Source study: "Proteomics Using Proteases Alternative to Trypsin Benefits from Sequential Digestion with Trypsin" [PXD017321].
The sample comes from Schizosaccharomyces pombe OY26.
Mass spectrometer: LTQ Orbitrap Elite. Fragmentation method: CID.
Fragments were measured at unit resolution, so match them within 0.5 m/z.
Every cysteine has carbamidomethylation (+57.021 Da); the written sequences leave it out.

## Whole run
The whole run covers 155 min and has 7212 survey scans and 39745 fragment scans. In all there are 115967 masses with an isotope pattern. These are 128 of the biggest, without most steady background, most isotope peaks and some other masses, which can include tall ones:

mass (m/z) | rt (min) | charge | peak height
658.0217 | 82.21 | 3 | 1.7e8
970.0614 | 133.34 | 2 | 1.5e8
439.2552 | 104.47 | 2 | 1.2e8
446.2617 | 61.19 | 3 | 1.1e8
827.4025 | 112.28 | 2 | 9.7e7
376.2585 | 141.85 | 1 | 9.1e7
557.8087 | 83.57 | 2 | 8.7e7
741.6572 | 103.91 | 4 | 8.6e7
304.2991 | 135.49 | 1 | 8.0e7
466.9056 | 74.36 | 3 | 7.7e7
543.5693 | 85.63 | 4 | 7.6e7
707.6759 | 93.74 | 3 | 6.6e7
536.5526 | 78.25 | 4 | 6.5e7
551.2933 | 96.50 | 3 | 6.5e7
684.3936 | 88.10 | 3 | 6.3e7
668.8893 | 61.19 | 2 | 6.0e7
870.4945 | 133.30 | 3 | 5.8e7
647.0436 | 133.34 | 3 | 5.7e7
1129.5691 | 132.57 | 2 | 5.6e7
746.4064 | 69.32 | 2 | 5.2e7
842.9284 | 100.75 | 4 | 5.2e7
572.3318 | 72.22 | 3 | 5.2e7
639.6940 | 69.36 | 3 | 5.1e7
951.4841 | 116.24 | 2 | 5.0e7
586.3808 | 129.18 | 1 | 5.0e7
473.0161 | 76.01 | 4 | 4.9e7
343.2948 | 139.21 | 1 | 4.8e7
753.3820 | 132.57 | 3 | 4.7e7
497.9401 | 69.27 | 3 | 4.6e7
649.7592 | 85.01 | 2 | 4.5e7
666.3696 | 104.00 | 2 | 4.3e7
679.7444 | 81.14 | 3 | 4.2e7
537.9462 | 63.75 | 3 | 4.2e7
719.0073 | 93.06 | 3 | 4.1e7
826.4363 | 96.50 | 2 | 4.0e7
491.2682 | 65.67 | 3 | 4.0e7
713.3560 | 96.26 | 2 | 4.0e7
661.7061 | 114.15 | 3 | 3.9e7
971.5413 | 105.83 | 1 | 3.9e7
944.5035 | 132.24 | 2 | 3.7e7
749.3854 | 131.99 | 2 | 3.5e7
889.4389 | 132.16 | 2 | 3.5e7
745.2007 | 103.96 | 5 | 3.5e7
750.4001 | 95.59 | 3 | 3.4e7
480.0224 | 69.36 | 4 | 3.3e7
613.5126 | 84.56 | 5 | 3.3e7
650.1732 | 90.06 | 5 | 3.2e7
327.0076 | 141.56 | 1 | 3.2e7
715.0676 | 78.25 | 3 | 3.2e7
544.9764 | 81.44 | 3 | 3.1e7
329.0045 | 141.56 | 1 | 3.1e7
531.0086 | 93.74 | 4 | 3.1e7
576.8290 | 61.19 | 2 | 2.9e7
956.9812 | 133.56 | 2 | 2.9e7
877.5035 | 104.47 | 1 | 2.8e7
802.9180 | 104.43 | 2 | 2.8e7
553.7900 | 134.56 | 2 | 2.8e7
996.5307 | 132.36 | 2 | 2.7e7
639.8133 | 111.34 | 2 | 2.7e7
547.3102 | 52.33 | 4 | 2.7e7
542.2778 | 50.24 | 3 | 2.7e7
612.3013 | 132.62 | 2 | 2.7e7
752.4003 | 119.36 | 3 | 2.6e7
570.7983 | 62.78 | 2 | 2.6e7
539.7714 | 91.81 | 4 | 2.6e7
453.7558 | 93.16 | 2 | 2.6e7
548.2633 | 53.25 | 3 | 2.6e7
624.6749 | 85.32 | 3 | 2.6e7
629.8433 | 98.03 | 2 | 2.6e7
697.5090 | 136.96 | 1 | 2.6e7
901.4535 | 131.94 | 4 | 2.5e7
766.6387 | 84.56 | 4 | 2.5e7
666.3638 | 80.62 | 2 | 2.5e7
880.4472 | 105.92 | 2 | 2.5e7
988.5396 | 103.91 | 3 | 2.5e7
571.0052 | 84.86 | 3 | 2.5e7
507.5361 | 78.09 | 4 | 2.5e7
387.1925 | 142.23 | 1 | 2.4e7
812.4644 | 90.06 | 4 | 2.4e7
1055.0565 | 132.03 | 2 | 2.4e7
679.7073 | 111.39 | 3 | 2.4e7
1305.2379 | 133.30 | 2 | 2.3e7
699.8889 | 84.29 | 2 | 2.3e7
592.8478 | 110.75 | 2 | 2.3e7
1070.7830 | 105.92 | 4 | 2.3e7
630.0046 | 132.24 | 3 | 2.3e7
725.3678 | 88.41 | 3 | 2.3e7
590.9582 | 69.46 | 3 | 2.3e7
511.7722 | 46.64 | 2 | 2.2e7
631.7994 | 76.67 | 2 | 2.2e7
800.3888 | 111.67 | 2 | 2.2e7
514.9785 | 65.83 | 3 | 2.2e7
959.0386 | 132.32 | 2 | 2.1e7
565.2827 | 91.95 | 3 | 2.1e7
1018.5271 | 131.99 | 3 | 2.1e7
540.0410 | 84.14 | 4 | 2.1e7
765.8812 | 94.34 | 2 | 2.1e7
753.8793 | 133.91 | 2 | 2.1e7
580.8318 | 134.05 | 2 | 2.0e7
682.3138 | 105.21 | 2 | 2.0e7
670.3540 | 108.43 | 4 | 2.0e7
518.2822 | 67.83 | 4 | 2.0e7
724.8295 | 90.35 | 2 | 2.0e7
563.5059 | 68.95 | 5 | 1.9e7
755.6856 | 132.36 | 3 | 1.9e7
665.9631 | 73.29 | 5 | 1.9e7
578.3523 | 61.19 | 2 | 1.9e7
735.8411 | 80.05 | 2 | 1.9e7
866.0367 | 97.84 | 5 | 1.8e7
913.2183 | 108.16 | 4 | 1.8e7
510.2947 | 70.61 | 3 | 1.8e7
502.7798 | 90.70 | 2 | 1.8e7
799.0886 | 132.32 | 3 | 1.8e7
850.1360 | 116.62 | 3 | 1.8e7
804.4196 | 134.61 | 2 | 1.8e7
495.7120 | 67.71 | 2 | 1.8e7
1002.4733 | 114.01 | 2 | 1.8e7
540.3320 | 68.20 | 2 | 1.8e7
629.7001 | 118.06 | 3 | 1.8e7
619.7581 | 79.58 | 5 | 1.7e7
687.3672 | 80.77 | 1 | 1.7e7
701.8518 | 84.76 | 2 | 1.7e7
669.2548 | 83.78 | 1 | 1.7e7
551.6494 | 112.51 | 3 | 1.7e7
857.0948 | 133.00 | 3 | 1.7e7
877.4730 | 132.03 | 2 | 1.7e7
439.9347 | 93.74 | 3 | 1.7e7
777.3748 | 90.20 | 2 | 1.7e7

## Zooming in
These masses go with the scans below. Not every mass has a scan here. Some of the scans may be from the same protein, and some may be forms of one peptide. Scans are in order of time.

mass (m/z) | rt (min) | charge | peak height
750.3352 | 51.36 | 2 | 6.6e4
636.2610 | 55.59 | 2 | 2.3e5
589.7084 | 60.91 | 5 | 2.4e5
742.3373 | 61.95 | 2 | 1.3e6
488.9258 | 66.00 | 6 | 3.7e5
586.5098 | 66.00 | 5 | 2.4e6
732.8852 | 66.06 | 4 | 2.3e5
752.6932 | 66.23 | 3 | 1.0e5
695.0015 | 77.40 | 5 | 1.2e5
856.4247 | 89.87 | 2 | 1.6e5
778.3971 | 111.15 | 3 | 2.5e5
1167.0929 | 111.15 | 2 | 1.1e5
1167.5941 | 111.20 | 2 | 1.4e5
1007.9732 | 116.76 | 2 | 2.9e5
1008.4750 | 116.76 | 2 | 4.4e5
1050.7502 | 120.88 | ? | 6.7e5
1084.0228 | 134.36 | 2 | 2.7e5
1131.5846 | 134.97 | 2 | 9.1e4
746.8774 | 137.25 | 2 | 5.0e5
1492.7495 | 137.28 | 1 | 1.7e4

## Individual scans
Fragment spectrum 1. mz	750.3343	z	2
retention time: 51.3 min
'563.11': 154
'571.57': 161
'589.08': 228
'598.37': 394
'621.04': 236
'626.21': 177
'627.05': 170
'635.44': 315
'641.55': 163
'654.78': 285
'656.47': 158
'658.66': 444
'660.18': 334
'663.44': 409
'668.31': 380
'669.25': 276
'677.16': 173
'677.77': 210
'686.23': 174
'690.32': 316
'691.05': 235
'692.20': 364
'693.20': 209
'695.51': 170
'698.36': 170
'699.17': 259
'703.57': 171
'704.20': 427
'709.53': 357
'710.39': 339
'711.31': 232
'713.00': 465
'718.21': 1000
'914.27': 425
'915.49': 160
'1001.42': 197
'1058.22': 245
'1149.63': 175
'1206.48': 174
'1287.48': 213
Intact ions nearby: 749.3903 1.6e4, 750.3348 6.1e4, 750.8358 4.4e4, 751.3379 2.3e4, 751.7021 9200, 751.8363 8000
Peak identities: [(914.27, "y9"), (1001.42, "y10 +S"), (1058.22, "y11 +G"), (1287.48, "y13 +DN"), (1149.63, "b11"), (1206.48, "b12 +G"), (713.00, "b14++ +FA"), (626.21, "b7-NH3")]
Best hit: VIDNGSGM[Oxidation]CKAGFAG, 99%
From: Actin (act1, P10989)

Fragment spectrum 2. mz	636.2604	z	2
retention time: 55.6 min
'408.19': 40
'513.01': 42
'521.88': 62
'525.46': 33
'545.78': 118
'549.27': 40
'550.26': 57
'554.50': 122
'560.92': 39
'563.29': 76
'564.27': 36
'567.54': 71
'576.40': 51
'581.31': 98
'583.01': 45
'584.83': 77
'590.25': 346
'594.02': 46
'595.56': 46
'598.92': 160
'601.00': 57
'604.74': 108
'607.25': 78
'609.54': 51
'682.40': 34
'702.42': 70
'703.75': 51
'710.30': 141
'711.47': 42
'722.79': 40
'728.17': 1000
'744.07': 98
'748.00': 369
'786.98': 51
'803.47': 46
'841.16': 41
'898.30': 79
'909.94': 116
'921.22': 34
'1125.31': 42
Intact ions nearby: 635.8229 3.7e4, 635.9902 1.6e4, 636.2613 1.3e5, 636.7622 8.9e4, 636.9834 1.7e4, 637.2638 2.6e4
Peak identities: [(550.26, "y6"), (710.30, "y7 +C"), (898.30, "y9 +GM"), (521.88, "y11++ +GS"), (921.22, "b9"), (1125.31, "b11 +GF"), (598.92, "b12++ +A"), (711.47, "y7 M+1")]
Best hit: DNGSGMCKAGFAG, 99%
From: Actin (act1, P10989)

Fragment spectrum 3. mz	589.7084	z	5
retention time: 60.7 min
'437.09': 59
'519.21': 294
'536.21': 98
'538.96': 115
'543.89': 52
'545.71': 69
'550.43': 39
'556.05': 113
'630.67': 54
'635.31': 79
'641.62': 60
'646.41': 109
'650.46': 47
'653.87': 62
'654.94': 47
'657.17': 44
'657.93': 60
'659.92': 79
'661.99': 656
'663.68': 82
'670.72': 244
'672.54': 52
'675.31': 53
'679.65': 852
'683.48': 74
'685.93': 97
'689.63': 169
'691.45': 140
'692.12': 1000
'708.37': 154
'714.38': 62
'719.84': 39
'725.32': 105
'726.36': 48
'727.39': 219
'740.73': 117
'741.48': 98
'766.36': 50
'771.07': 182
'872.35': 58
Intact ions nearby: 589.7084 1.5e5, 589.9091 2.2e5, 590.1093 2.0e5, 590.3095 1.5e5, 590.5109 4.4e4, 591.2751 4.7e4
Peak identities: [(536.21, "y5"), (635.31, "y6 +V"), (766.36, "y7 +M"), (692.12, "y19+++"), (725.32, "b7"), (872.35, "b8 +F"), (663.68, "b13++"), (741.48, "b14++ +R"), (670.72, "b18+++"), (689.63, "b19+++ +G"), (727.39, "b20+++ +I"), (771.07, "b21+++ +M"), (519.21, "y5-NH3"), (708.37, "b7-NH3"), (726.36, "b7 M+1")]
Best hit: DDAPRAVFPSIVGRPRHHGIMVGM[Oxidation]GQK, 85%; alternatively none of these, 15%
From: Actin (act1, P10989)

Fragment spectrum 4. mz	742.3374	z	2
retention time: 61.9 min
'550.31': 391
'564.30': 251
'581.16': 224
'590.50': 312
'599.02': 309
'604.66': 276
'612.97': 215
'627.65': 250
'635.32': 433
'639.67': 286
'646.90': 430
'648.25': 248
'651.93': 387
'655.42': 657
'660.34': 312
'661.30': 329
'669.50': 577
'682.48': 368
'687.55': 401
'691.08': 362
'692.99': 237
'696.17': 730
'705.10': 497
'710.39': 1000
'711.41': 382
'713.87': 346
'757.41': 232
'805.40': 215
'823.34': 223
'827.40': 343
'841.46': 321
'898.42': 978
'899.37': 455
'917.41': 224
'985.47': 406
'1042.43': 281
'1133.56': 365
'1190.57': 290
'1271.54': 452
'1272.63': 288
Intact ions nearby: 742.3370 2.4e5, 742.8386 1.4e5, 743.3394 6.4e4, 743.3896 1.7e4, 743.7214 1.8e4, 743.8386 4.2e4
Compared with scan 1, this peptide measures about 15.99 Da lighter. Moved by the same mass: scan 1's b11 to 1133.56, b12 to 1190.57, y9 to 898.42, y10 to 985.47, y11 to 1042.43.
Peak identities: [(550.31, "y6"), (710.39, "y7 +C"), (841.46, "y8 +M"), (898.42, "y9 +G"), (985.47, "y10 +S"), (1042.43, "y11 +G"), (1271.54, "y13 +DN"), (692.99, "y14++ +I"), (1133.56, "b11"), (1190.57, "b12 +G"), (669.50, "b13++ +F"), (757.41, "b8-NH3"), (917.41, "b9-NH3"), (711.41, "y7 M+1"), (899.37, "y9 M+1"), (1272.63, "y13 M+1")]
Best hit: VIDNGSGMCKAGFAG, 99%
From: Actin (act1, P10989)

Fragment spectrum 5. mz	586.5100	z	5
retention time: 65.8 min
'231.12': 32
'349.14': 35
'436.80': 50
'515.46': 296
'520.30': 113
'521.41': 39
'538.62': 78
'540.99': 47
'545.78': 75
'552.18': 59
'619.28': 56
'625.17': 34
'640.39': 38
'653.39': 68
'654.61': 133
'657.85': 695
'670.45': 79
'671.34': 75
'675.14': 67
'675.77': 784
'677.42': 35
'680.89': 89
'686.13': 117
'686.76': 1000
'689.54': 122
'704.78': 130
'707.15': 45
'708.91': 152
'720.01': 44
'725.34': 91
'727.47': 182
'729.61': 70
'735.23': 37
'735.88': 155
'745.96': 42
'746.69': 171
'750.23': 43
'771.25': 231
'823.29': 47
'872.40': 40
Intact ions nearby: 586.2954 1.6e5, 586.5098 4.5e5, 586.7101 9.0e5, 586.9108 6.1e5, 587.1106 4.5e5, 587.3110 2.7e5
Against scan 3, the neutral mass is about 15.99 Da lighter. Recurring here: that scan's b7, b8, b19+++ and b20+++. Moved by the same mass, divided by the ion's charge: scan 3's y5 to 520.30, y6 to 619.28, y7 to 750.23, y19+++ to 686.76.
Peak identities: [(520.30, "y5"), (619.28, "y6 +V"), (750.23, "y7 +M"), (675.77, "y12++"), (686.76, "y19+++"), (231.12, "b2 +DD"), (725.34, "b7"), (872.40, "b8 +F"), (436.80, "b8++"), (689.54, "b19+++"), (727.47, "b20+++ +I"), (521.41, "y5 M+1")]
Best hit: DDAPRAVFPSIVGRPRHHGIMVGMGQK, 90%
From: Actin (act1, P10989)

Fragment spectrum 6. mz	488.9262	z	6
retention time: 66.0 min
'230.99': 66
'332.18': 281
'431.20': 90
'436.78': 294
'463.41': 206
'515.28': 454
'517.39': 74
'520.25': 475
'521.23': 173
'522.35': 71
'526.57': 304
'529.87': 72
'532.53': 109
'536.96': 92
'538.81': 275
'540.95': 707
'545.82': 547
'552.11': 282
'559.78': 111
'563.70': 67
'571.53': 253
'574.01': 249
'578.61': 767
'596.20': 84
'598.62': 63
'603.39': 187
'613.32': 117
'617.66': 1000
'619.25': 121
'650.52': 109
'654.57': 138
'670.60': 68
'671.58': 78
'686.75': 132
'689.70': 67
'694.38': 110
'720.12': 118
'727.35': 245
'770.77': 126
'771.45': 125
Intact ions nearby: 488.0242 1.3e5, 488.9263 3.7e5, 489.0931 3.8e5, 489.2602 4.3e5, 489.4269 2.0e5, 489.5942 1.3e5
Same neutral mass as scan 5, at another charge and at about the same time. Shared peaks include scan 5's b2, b8++, b19+++, b20+++, y5 and y6.
Peak identities: [(332.18, "y3 +GQK"), (463.41, "y4 +M"), (520.25, "y5 +G"), (619.25, "y6 +V"), (230.99, "b2 +DD"), (436.78, "b8++"), (670.60, "b18+++"), (689.70, "b19+++ +G"), (727.35, "b20+++ +I"), (521.23, "y5 M+1")]
Best hit: DDAPRAVFPSIVGRPRHHGIMVGMGQK, 90%
From: Actin (act1, P10989)

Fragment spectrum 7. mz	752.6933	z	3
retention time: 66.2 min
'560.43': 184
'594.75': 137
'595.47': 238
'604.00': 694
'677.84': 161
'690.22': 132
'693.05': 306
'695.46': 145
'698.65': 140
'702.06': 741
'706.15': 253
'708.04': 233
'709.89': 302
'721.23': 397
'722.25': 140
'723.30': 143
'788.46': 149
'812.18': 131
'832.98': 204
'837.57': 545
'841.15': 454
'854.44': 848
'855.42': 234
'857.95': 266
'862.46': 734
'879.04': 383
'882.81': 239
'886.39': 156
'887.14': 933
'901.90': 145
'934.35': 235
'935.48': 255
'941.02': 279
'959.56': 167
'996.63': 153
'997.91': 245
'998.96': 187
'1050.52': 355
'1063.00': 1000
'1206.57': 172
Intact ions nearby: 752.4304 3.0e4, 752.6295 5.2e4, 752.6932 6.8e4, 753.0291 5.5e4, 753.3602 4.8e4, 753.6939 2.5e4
Peak identities: [(721.23, "y6"), (1206.57, "y11"), (604.00, "y11++"), (702.06, "y13++ +PV"), (854.44, "b8"), (1050.52, "b10 +PV"), (997.91, "b19++"), (1063.00, "b20++ +E"), (723.30, "b7-H2O"), (934.35, "b9-NH3 or b18++"), (722.25, "y6 M+1"), (855.42, "b8 M+1")]
Best hit: DNHTTTAIPVPTASETETKEN, 90%
From: Negative cofactor 2 complex subunit beta (ncb2, O14348)

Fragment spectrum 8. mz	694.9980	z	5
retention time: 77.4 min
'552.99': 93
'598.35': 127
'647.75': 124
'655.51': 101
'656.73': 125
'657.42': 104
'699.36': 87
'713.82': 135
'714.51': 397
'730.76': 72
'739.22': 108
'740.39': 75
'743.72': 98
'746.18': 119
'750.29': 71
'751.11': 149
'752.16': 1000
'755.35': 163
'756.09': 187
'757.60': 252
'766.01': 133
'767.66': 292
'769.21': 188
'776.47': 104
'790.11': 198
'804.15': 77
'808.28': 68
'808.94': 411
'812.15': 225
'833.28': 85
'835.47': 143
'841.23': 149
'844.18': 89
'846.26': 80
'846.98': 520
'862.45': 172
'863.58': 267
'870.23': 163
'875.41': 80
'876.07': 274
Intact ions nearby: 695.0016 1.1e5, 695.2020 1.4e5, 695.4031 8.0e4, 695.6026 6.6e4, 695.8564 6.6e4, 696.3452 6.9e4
Peak identities: [(863.58, "y15++"), (714.51, "y19+++"), (752.16, "y20+++ +L"), (808.94, "y22+++ +GL"), (846.98, "y23+++ +N[Deamidated]"), (699.36, "b6"), (846.26, "b7 +F")]
Best hit: DRIEANFSN[Deamidated]GLLTVTLPKVEKSQTKKQIAIK, 70%; alternatively DRIEAN[Deamidated]FSNGLLTVTLPKVEKSQTKKQIAIK, 5%; alternatively none of these, 25%
The fragments leave the site open.
From: Heat shock protein 16 (hsp16, O14368), if the peptide is right

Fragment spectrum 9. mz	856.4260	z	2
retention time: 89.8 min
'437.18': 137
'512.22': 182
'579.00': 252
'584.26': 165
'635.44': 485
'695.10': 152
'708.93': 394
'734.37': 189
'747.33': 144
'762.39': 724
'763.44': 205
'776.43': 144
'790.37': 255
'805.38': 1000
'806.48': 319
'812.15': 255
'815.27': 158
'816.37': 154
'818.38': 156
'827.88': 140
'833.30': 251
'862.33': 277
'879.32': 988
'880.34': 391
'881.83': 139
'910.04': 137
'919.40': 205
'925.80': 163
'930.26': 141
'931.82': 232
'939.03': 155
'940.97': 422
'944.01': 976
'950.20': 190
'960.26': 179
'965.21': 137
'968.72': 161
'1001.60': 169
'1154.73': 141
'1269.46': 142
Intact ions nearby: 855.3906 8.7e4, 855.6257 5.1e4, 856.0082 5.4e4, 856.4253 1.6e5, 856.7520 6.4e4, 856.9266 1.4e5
Peak identities: [(879.32, "y7"), (950.20, "y8 +A"), (512.22, "b4"), (762.39, "b6 +HI"), (833.30, "b7 +A"), (930.26, "b8 +P"), (1269.46, "b11 +PEI"), (635.44, "b11++"), (708.93, "b12++ +F"), (790.37, "b13++ +Y"), (862.33, "y7-NH3"), (815.27, "b7-H2O"), (734.37, "a6"), (763.44, "b6 M+1"), (880.34, "y7 M+1")]
Best hit: [Acetyl]-SRPEHIAPPEIFYN, 99%
From: 18S rRNA (guanine-N(7))-methyltransferase bud23 (bud23, Q10162)

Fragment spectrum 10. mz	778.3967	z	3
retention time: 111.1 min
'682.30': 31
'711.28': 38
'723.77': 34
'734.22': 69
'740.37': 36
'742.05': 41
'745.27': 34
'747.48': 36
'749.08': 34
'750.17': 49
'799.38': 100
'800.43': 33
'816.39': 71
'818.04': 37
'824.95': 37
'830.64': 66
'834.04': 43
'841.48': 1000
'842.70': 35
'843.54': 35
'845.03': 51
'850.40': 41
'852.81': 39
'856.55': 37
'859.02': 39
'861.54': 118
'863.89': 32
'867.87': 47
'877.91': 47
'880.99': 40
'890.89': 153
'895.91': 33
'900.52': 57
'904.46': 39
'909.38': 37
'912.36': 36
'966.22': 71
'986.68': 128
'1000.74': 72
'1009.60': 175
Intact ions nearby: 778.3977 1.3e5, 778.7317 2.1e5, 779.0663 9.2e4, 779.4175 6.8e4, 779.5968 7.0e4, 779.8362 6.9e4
Peak identities: [(799.38, "y8"), (861.54, "y16++"), (986.68, "y18++ +SY"), (1009.60, "b18++"), (800.43, "y8 M+1")]
Best hit: DFVSYSPRLNNQIPGELSPSI, 99%
From: Heat shock protein 16 (hsp16, O14368)

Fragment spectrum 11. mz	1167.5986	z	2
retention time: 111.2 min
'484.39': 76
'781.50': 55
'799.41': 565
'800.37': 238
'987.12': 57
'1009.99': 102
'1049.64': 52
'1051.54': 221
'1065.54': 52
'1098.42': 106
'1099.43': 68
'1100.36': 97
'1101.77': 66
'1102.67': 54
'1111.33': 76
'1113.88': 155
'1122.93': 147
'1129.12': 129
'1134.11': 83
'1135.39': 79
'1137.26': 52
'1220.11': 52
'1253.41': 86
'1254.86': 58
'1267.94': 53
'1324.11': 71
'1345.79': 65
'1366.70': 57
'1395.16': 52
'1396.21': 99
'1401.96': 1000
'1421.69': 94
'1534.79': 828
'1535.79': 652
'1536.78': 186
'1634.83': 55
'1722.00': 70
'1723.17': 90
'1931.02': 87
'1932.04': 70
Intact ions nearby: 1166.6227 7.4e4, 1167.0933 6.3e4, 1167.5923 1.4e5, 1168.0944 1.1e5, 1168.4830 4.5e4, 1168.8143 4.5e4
Peak identities: [(799.41, "y8"), (1634.83, "y15"), (1722.00, "y16 +S"), (1065.54, "b9"), (1421.69, "b12 +NNQ"), (1534.79, "b13 +I"), (1931.02, "b17"), (1009.99, "b18++ +S"), (781.50, "y8-H2O"), (800.37, "y8 M+1"), (1535.79, "b13 M+1"), (1723.17, "y16 M+1"), (1932.04, "b17 M+1")]
Best hit: DFVSYSPRLNNQIPGELSPSI as its M+1 isotope, 90%
From: Heat shock protein 16 (hsp16, O14368)

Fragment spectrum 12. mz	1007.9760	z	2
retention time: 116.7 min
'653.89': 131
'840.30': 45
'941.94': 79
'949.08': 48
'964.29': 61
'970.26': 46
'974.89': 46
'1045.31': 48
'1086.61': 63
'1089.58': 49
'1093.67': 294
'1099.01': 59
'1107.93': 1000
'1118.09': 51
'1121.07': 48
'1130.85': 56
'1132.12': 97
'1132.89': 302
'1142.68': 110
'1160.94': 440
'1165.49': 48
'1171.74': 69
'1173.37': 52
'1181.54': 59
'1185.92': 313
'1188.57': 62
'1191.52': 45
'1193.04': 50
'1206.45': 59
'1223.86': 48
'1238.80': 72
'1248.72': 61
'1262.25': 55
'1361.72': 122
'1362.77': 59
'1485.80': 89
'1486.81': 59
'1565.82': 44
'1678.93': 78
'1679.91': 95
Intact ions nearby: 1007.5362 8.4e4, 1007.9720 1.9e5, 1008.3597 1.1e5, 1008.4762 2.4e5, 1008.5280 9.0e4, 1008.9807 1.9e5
Peak identities: [(1107.93, "y10"), (1238.80, "y11 +M"), (1485.80, "y13 +SC"), (1248.72, "b11"), (1361.72, "b12 +I"), (1565.82, "b14 +GF"), (1678.93, "b15 +L"), (1089.58, "y10-H2O"), (1362.77, "b12 M+1"), (1486.81, "y13 M+1"), (1679.91, "b15 M+1")]
Best hit: DLTSISCMPSRIGFLSCA, 90%
From: Elongator complex protein 2 (elp2, O94533)

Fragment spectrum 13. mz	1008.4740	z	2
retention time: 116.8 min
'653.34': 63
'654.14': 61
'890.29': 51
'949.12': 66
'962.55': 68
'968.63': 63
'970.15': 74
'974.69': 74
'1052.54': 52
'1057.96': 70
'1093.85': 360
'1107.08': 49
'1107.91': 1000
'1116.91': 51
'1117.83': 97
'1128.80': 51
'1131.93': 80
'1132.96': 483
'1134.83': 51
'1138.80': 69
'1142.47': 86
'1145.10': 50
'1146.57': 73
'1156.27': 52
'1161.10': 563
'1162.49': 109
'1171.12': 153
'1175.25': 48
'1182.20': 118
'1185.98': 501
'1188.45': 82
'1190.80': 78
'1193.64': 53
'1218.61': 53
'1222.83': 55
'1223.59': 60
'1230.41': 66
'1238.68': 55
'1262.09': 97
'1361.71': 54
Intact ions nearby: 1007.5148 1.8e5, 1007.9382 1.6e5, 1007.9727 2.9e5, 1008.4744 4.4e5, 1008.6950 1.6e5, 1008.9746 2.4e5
Peak identities: nothing assigned
Best hit: not identified

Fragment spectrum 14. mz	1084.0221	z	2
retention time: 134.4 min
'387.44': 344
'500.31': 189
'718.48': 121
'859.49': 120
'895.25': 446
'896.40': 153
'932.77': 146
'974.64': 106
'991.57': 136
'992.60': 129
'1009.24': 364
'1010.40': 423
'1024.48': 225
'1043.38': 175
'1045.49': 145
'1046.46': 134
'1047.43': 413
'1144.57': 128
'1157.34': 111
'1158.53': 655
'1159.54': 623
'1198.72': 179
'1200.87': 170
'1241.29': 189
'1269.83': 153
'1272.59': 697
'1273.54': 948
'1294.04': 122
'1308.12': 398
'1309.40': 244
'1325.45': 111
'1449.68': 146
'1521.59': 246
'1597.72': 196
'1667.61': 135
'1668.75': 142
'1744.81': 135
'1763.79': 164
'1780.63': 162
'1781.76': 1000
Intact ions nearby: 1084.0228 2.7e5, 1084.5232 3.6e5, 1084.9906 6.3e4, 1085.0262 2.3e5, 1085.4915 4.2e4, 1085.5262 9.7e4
Peak identities: [(387.44, "y4"), (500.31, "y5 +L"), (718.48, "y7 +FA"), (1158.53, "y11"), (1272.59, "y12 +N"), (895.25, "b8"), (1009.24, "b9 +N"), (1449.68, "b13"), (1667.61, "b15 +FA"), (1780.63, "b16 +L"), (1043.38, "y10-H2O"), (1763.79, "b16-NH3"), (896.40, "b8 M+1"), (1668.75, "b15 M+1")]
Best hit: DMQNASTFNPETLFALPTGL, 90%
From: DSC E3 ubiquitin ligase complex subunit 2 (dsc2, Q9UTK7)

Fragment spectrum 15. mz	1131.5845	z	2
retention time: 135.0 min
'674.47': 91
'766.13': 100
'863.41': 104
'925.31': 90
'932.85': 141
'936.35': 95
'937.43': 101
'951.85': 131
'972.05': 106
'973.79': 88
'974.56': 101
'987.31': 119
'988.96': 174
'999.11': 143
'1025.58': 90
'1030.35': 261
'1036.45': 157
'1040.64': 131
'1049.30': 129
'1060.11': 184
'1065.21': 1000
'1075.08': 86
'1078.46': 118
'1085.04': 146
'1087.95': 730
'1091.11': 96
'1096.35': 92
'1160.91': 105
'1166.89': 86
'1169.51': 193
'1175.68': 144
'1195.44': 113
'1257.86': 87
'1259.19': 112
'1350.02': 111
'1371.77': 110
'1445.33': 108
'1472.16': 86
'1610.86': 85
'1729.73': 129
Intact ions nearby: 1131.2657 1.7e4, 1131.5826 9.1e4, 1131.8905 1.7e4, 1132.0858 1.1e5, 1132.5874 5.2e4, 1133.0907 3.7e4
Peak identities: [(674.47, "y6"), (1078.46, "y10"), (1175.68, "y11 +P"), (1065.21, "y20-H2O++")]
Best hit: DVATFPWAQAPVGTFPIGQLF, 40%; alternatively ERSPYFTGSAIAALRFLESF, 20%; alternatively none of these, 40%
More than one peptide fits the precursor and some of the fragments.
From: Transcription initiation factor IIA large subunit (toa1, Q9USU9), if the peptide is right

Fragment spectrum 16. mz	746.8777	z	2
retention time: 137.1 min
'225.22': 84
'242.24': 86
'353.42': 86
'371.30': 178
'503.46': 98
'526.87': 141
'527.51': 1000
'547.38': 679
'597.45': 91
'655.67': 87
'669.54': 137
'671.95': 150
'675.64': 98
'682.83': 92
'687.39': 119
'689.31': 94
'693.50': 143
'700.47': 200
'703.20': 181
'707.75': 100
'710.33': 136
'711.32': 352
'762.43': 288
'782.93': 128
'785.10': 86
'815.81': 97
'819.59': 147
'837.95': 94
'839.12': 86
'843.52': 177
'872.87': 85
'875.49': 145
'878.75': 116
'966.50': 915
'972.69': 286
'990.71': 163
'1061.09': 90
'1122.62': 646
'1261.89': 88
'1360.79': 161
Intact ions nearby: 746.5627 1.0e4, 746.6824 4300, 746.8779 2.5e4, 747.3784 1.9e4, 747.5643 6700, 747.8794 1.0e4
Peak identities: [(527.51, "y5"), (878.75, "y8 +FGF"), (1122.62, "y10 +PF"), (371.30, "b3 +[Acetyl]-SLQ"), (762.43, "b6 +PFF"), (819.59, "b7 +G"), (966.50, "b8 +F"), (1261.89, "b11 +PPT"), (1360.79, "b12 +V"), (225.22, "b2-H2O"), (353.42, "b3-H2O"), (597.45, "b5-H2O")]
Best hit: [Acetyl]-SLQPFFGFPPTVN, 99%
From: Heat shock protein 16 (hsp16, O14368)

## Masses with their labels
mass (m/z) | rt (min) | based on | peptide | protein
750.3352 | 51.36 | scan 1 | VIDNGSGM[Oxidation]CKAGFAG | act1
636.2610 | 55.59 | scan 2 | DNGSGMCKAGFAG | act1
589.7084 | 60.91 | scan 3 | DDAPRAVFPSIVGRPRHHGIMVGM[Oxidation]GQK | act1
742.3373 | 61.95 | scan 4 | VIDNGSGMCKAGFAG | act1
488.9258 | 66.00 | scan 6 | DDAPRAVFPSIVGRPRHHGIMVGMGQK | act1
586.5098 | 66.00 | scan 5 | DDAPRAVFPSIVGRPRHHGIMVGMGQK | act1
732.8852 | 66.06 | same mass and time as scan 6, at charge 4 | DDAPRAVFPSIVGRPRHHGIMVGMGQK | act1
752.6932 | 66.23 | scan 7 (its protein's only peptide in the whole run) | DNHTTTAIPVPTASETETKEN | ncb2 (rests on one peptide)
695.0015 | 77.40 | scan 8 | DRIEANFSN[Deamidated]GLLTVTLPKVEKSQTKKQIAIK (uncertain) | hsp16, if the peptide is right
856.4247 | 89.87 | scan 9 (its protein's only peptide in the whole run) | [Acetyl]-SRPEHIAPPEIFYN | bud23 (rests on one peptide)
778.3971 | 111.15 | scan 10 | DFVSYSPRLNNQIPGELSPSI | hsp16
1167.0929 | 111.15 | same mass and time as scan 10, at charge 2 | DFVSYSPRLNNQIPGELSPSI | hsp16
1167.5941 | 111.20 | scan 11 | DFVSYSPRLNNQIPGELSPSI as its M+1 isotope | hsp16
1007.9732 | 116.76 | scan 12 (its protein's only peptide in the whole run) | DLTSISCMPSRIGFLSCA | elp2 (rests on one peptide)
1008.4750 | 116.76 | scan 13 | unassigned | -
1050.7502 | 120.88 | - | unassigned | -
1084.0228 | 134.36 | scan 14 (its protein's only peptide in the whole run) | DMQNASTFNPETLFALPTGL | dsc2 (rests on one peptide)
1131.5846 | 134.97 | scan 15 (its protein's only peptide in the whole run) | DVATFPWAQAPVGTFPIGQLF (only a guess) | toa1, if the peptide is right (rests on one peptide)
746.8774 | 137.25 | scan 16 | [Acetyl]-SLQPFFGFPPTVN | hsp16
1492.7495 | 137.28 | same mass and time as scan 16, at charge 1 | [Acetyl]-SLQPFFGFPPTVN | hsp16

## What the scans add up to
- Scans 1, 2, 3, 4, 5 and 6: 3 peptides of Actin (act1, P10989). These scans cover residues 9-50 of its 375 residues.
- Scans 10, 11 and 16: 2 peptides of Heat shock protein 16 (hsp16, O14368). These scans cover residues 2-14 and 19-39 of its 143 residues. Scan 8 may belong here too.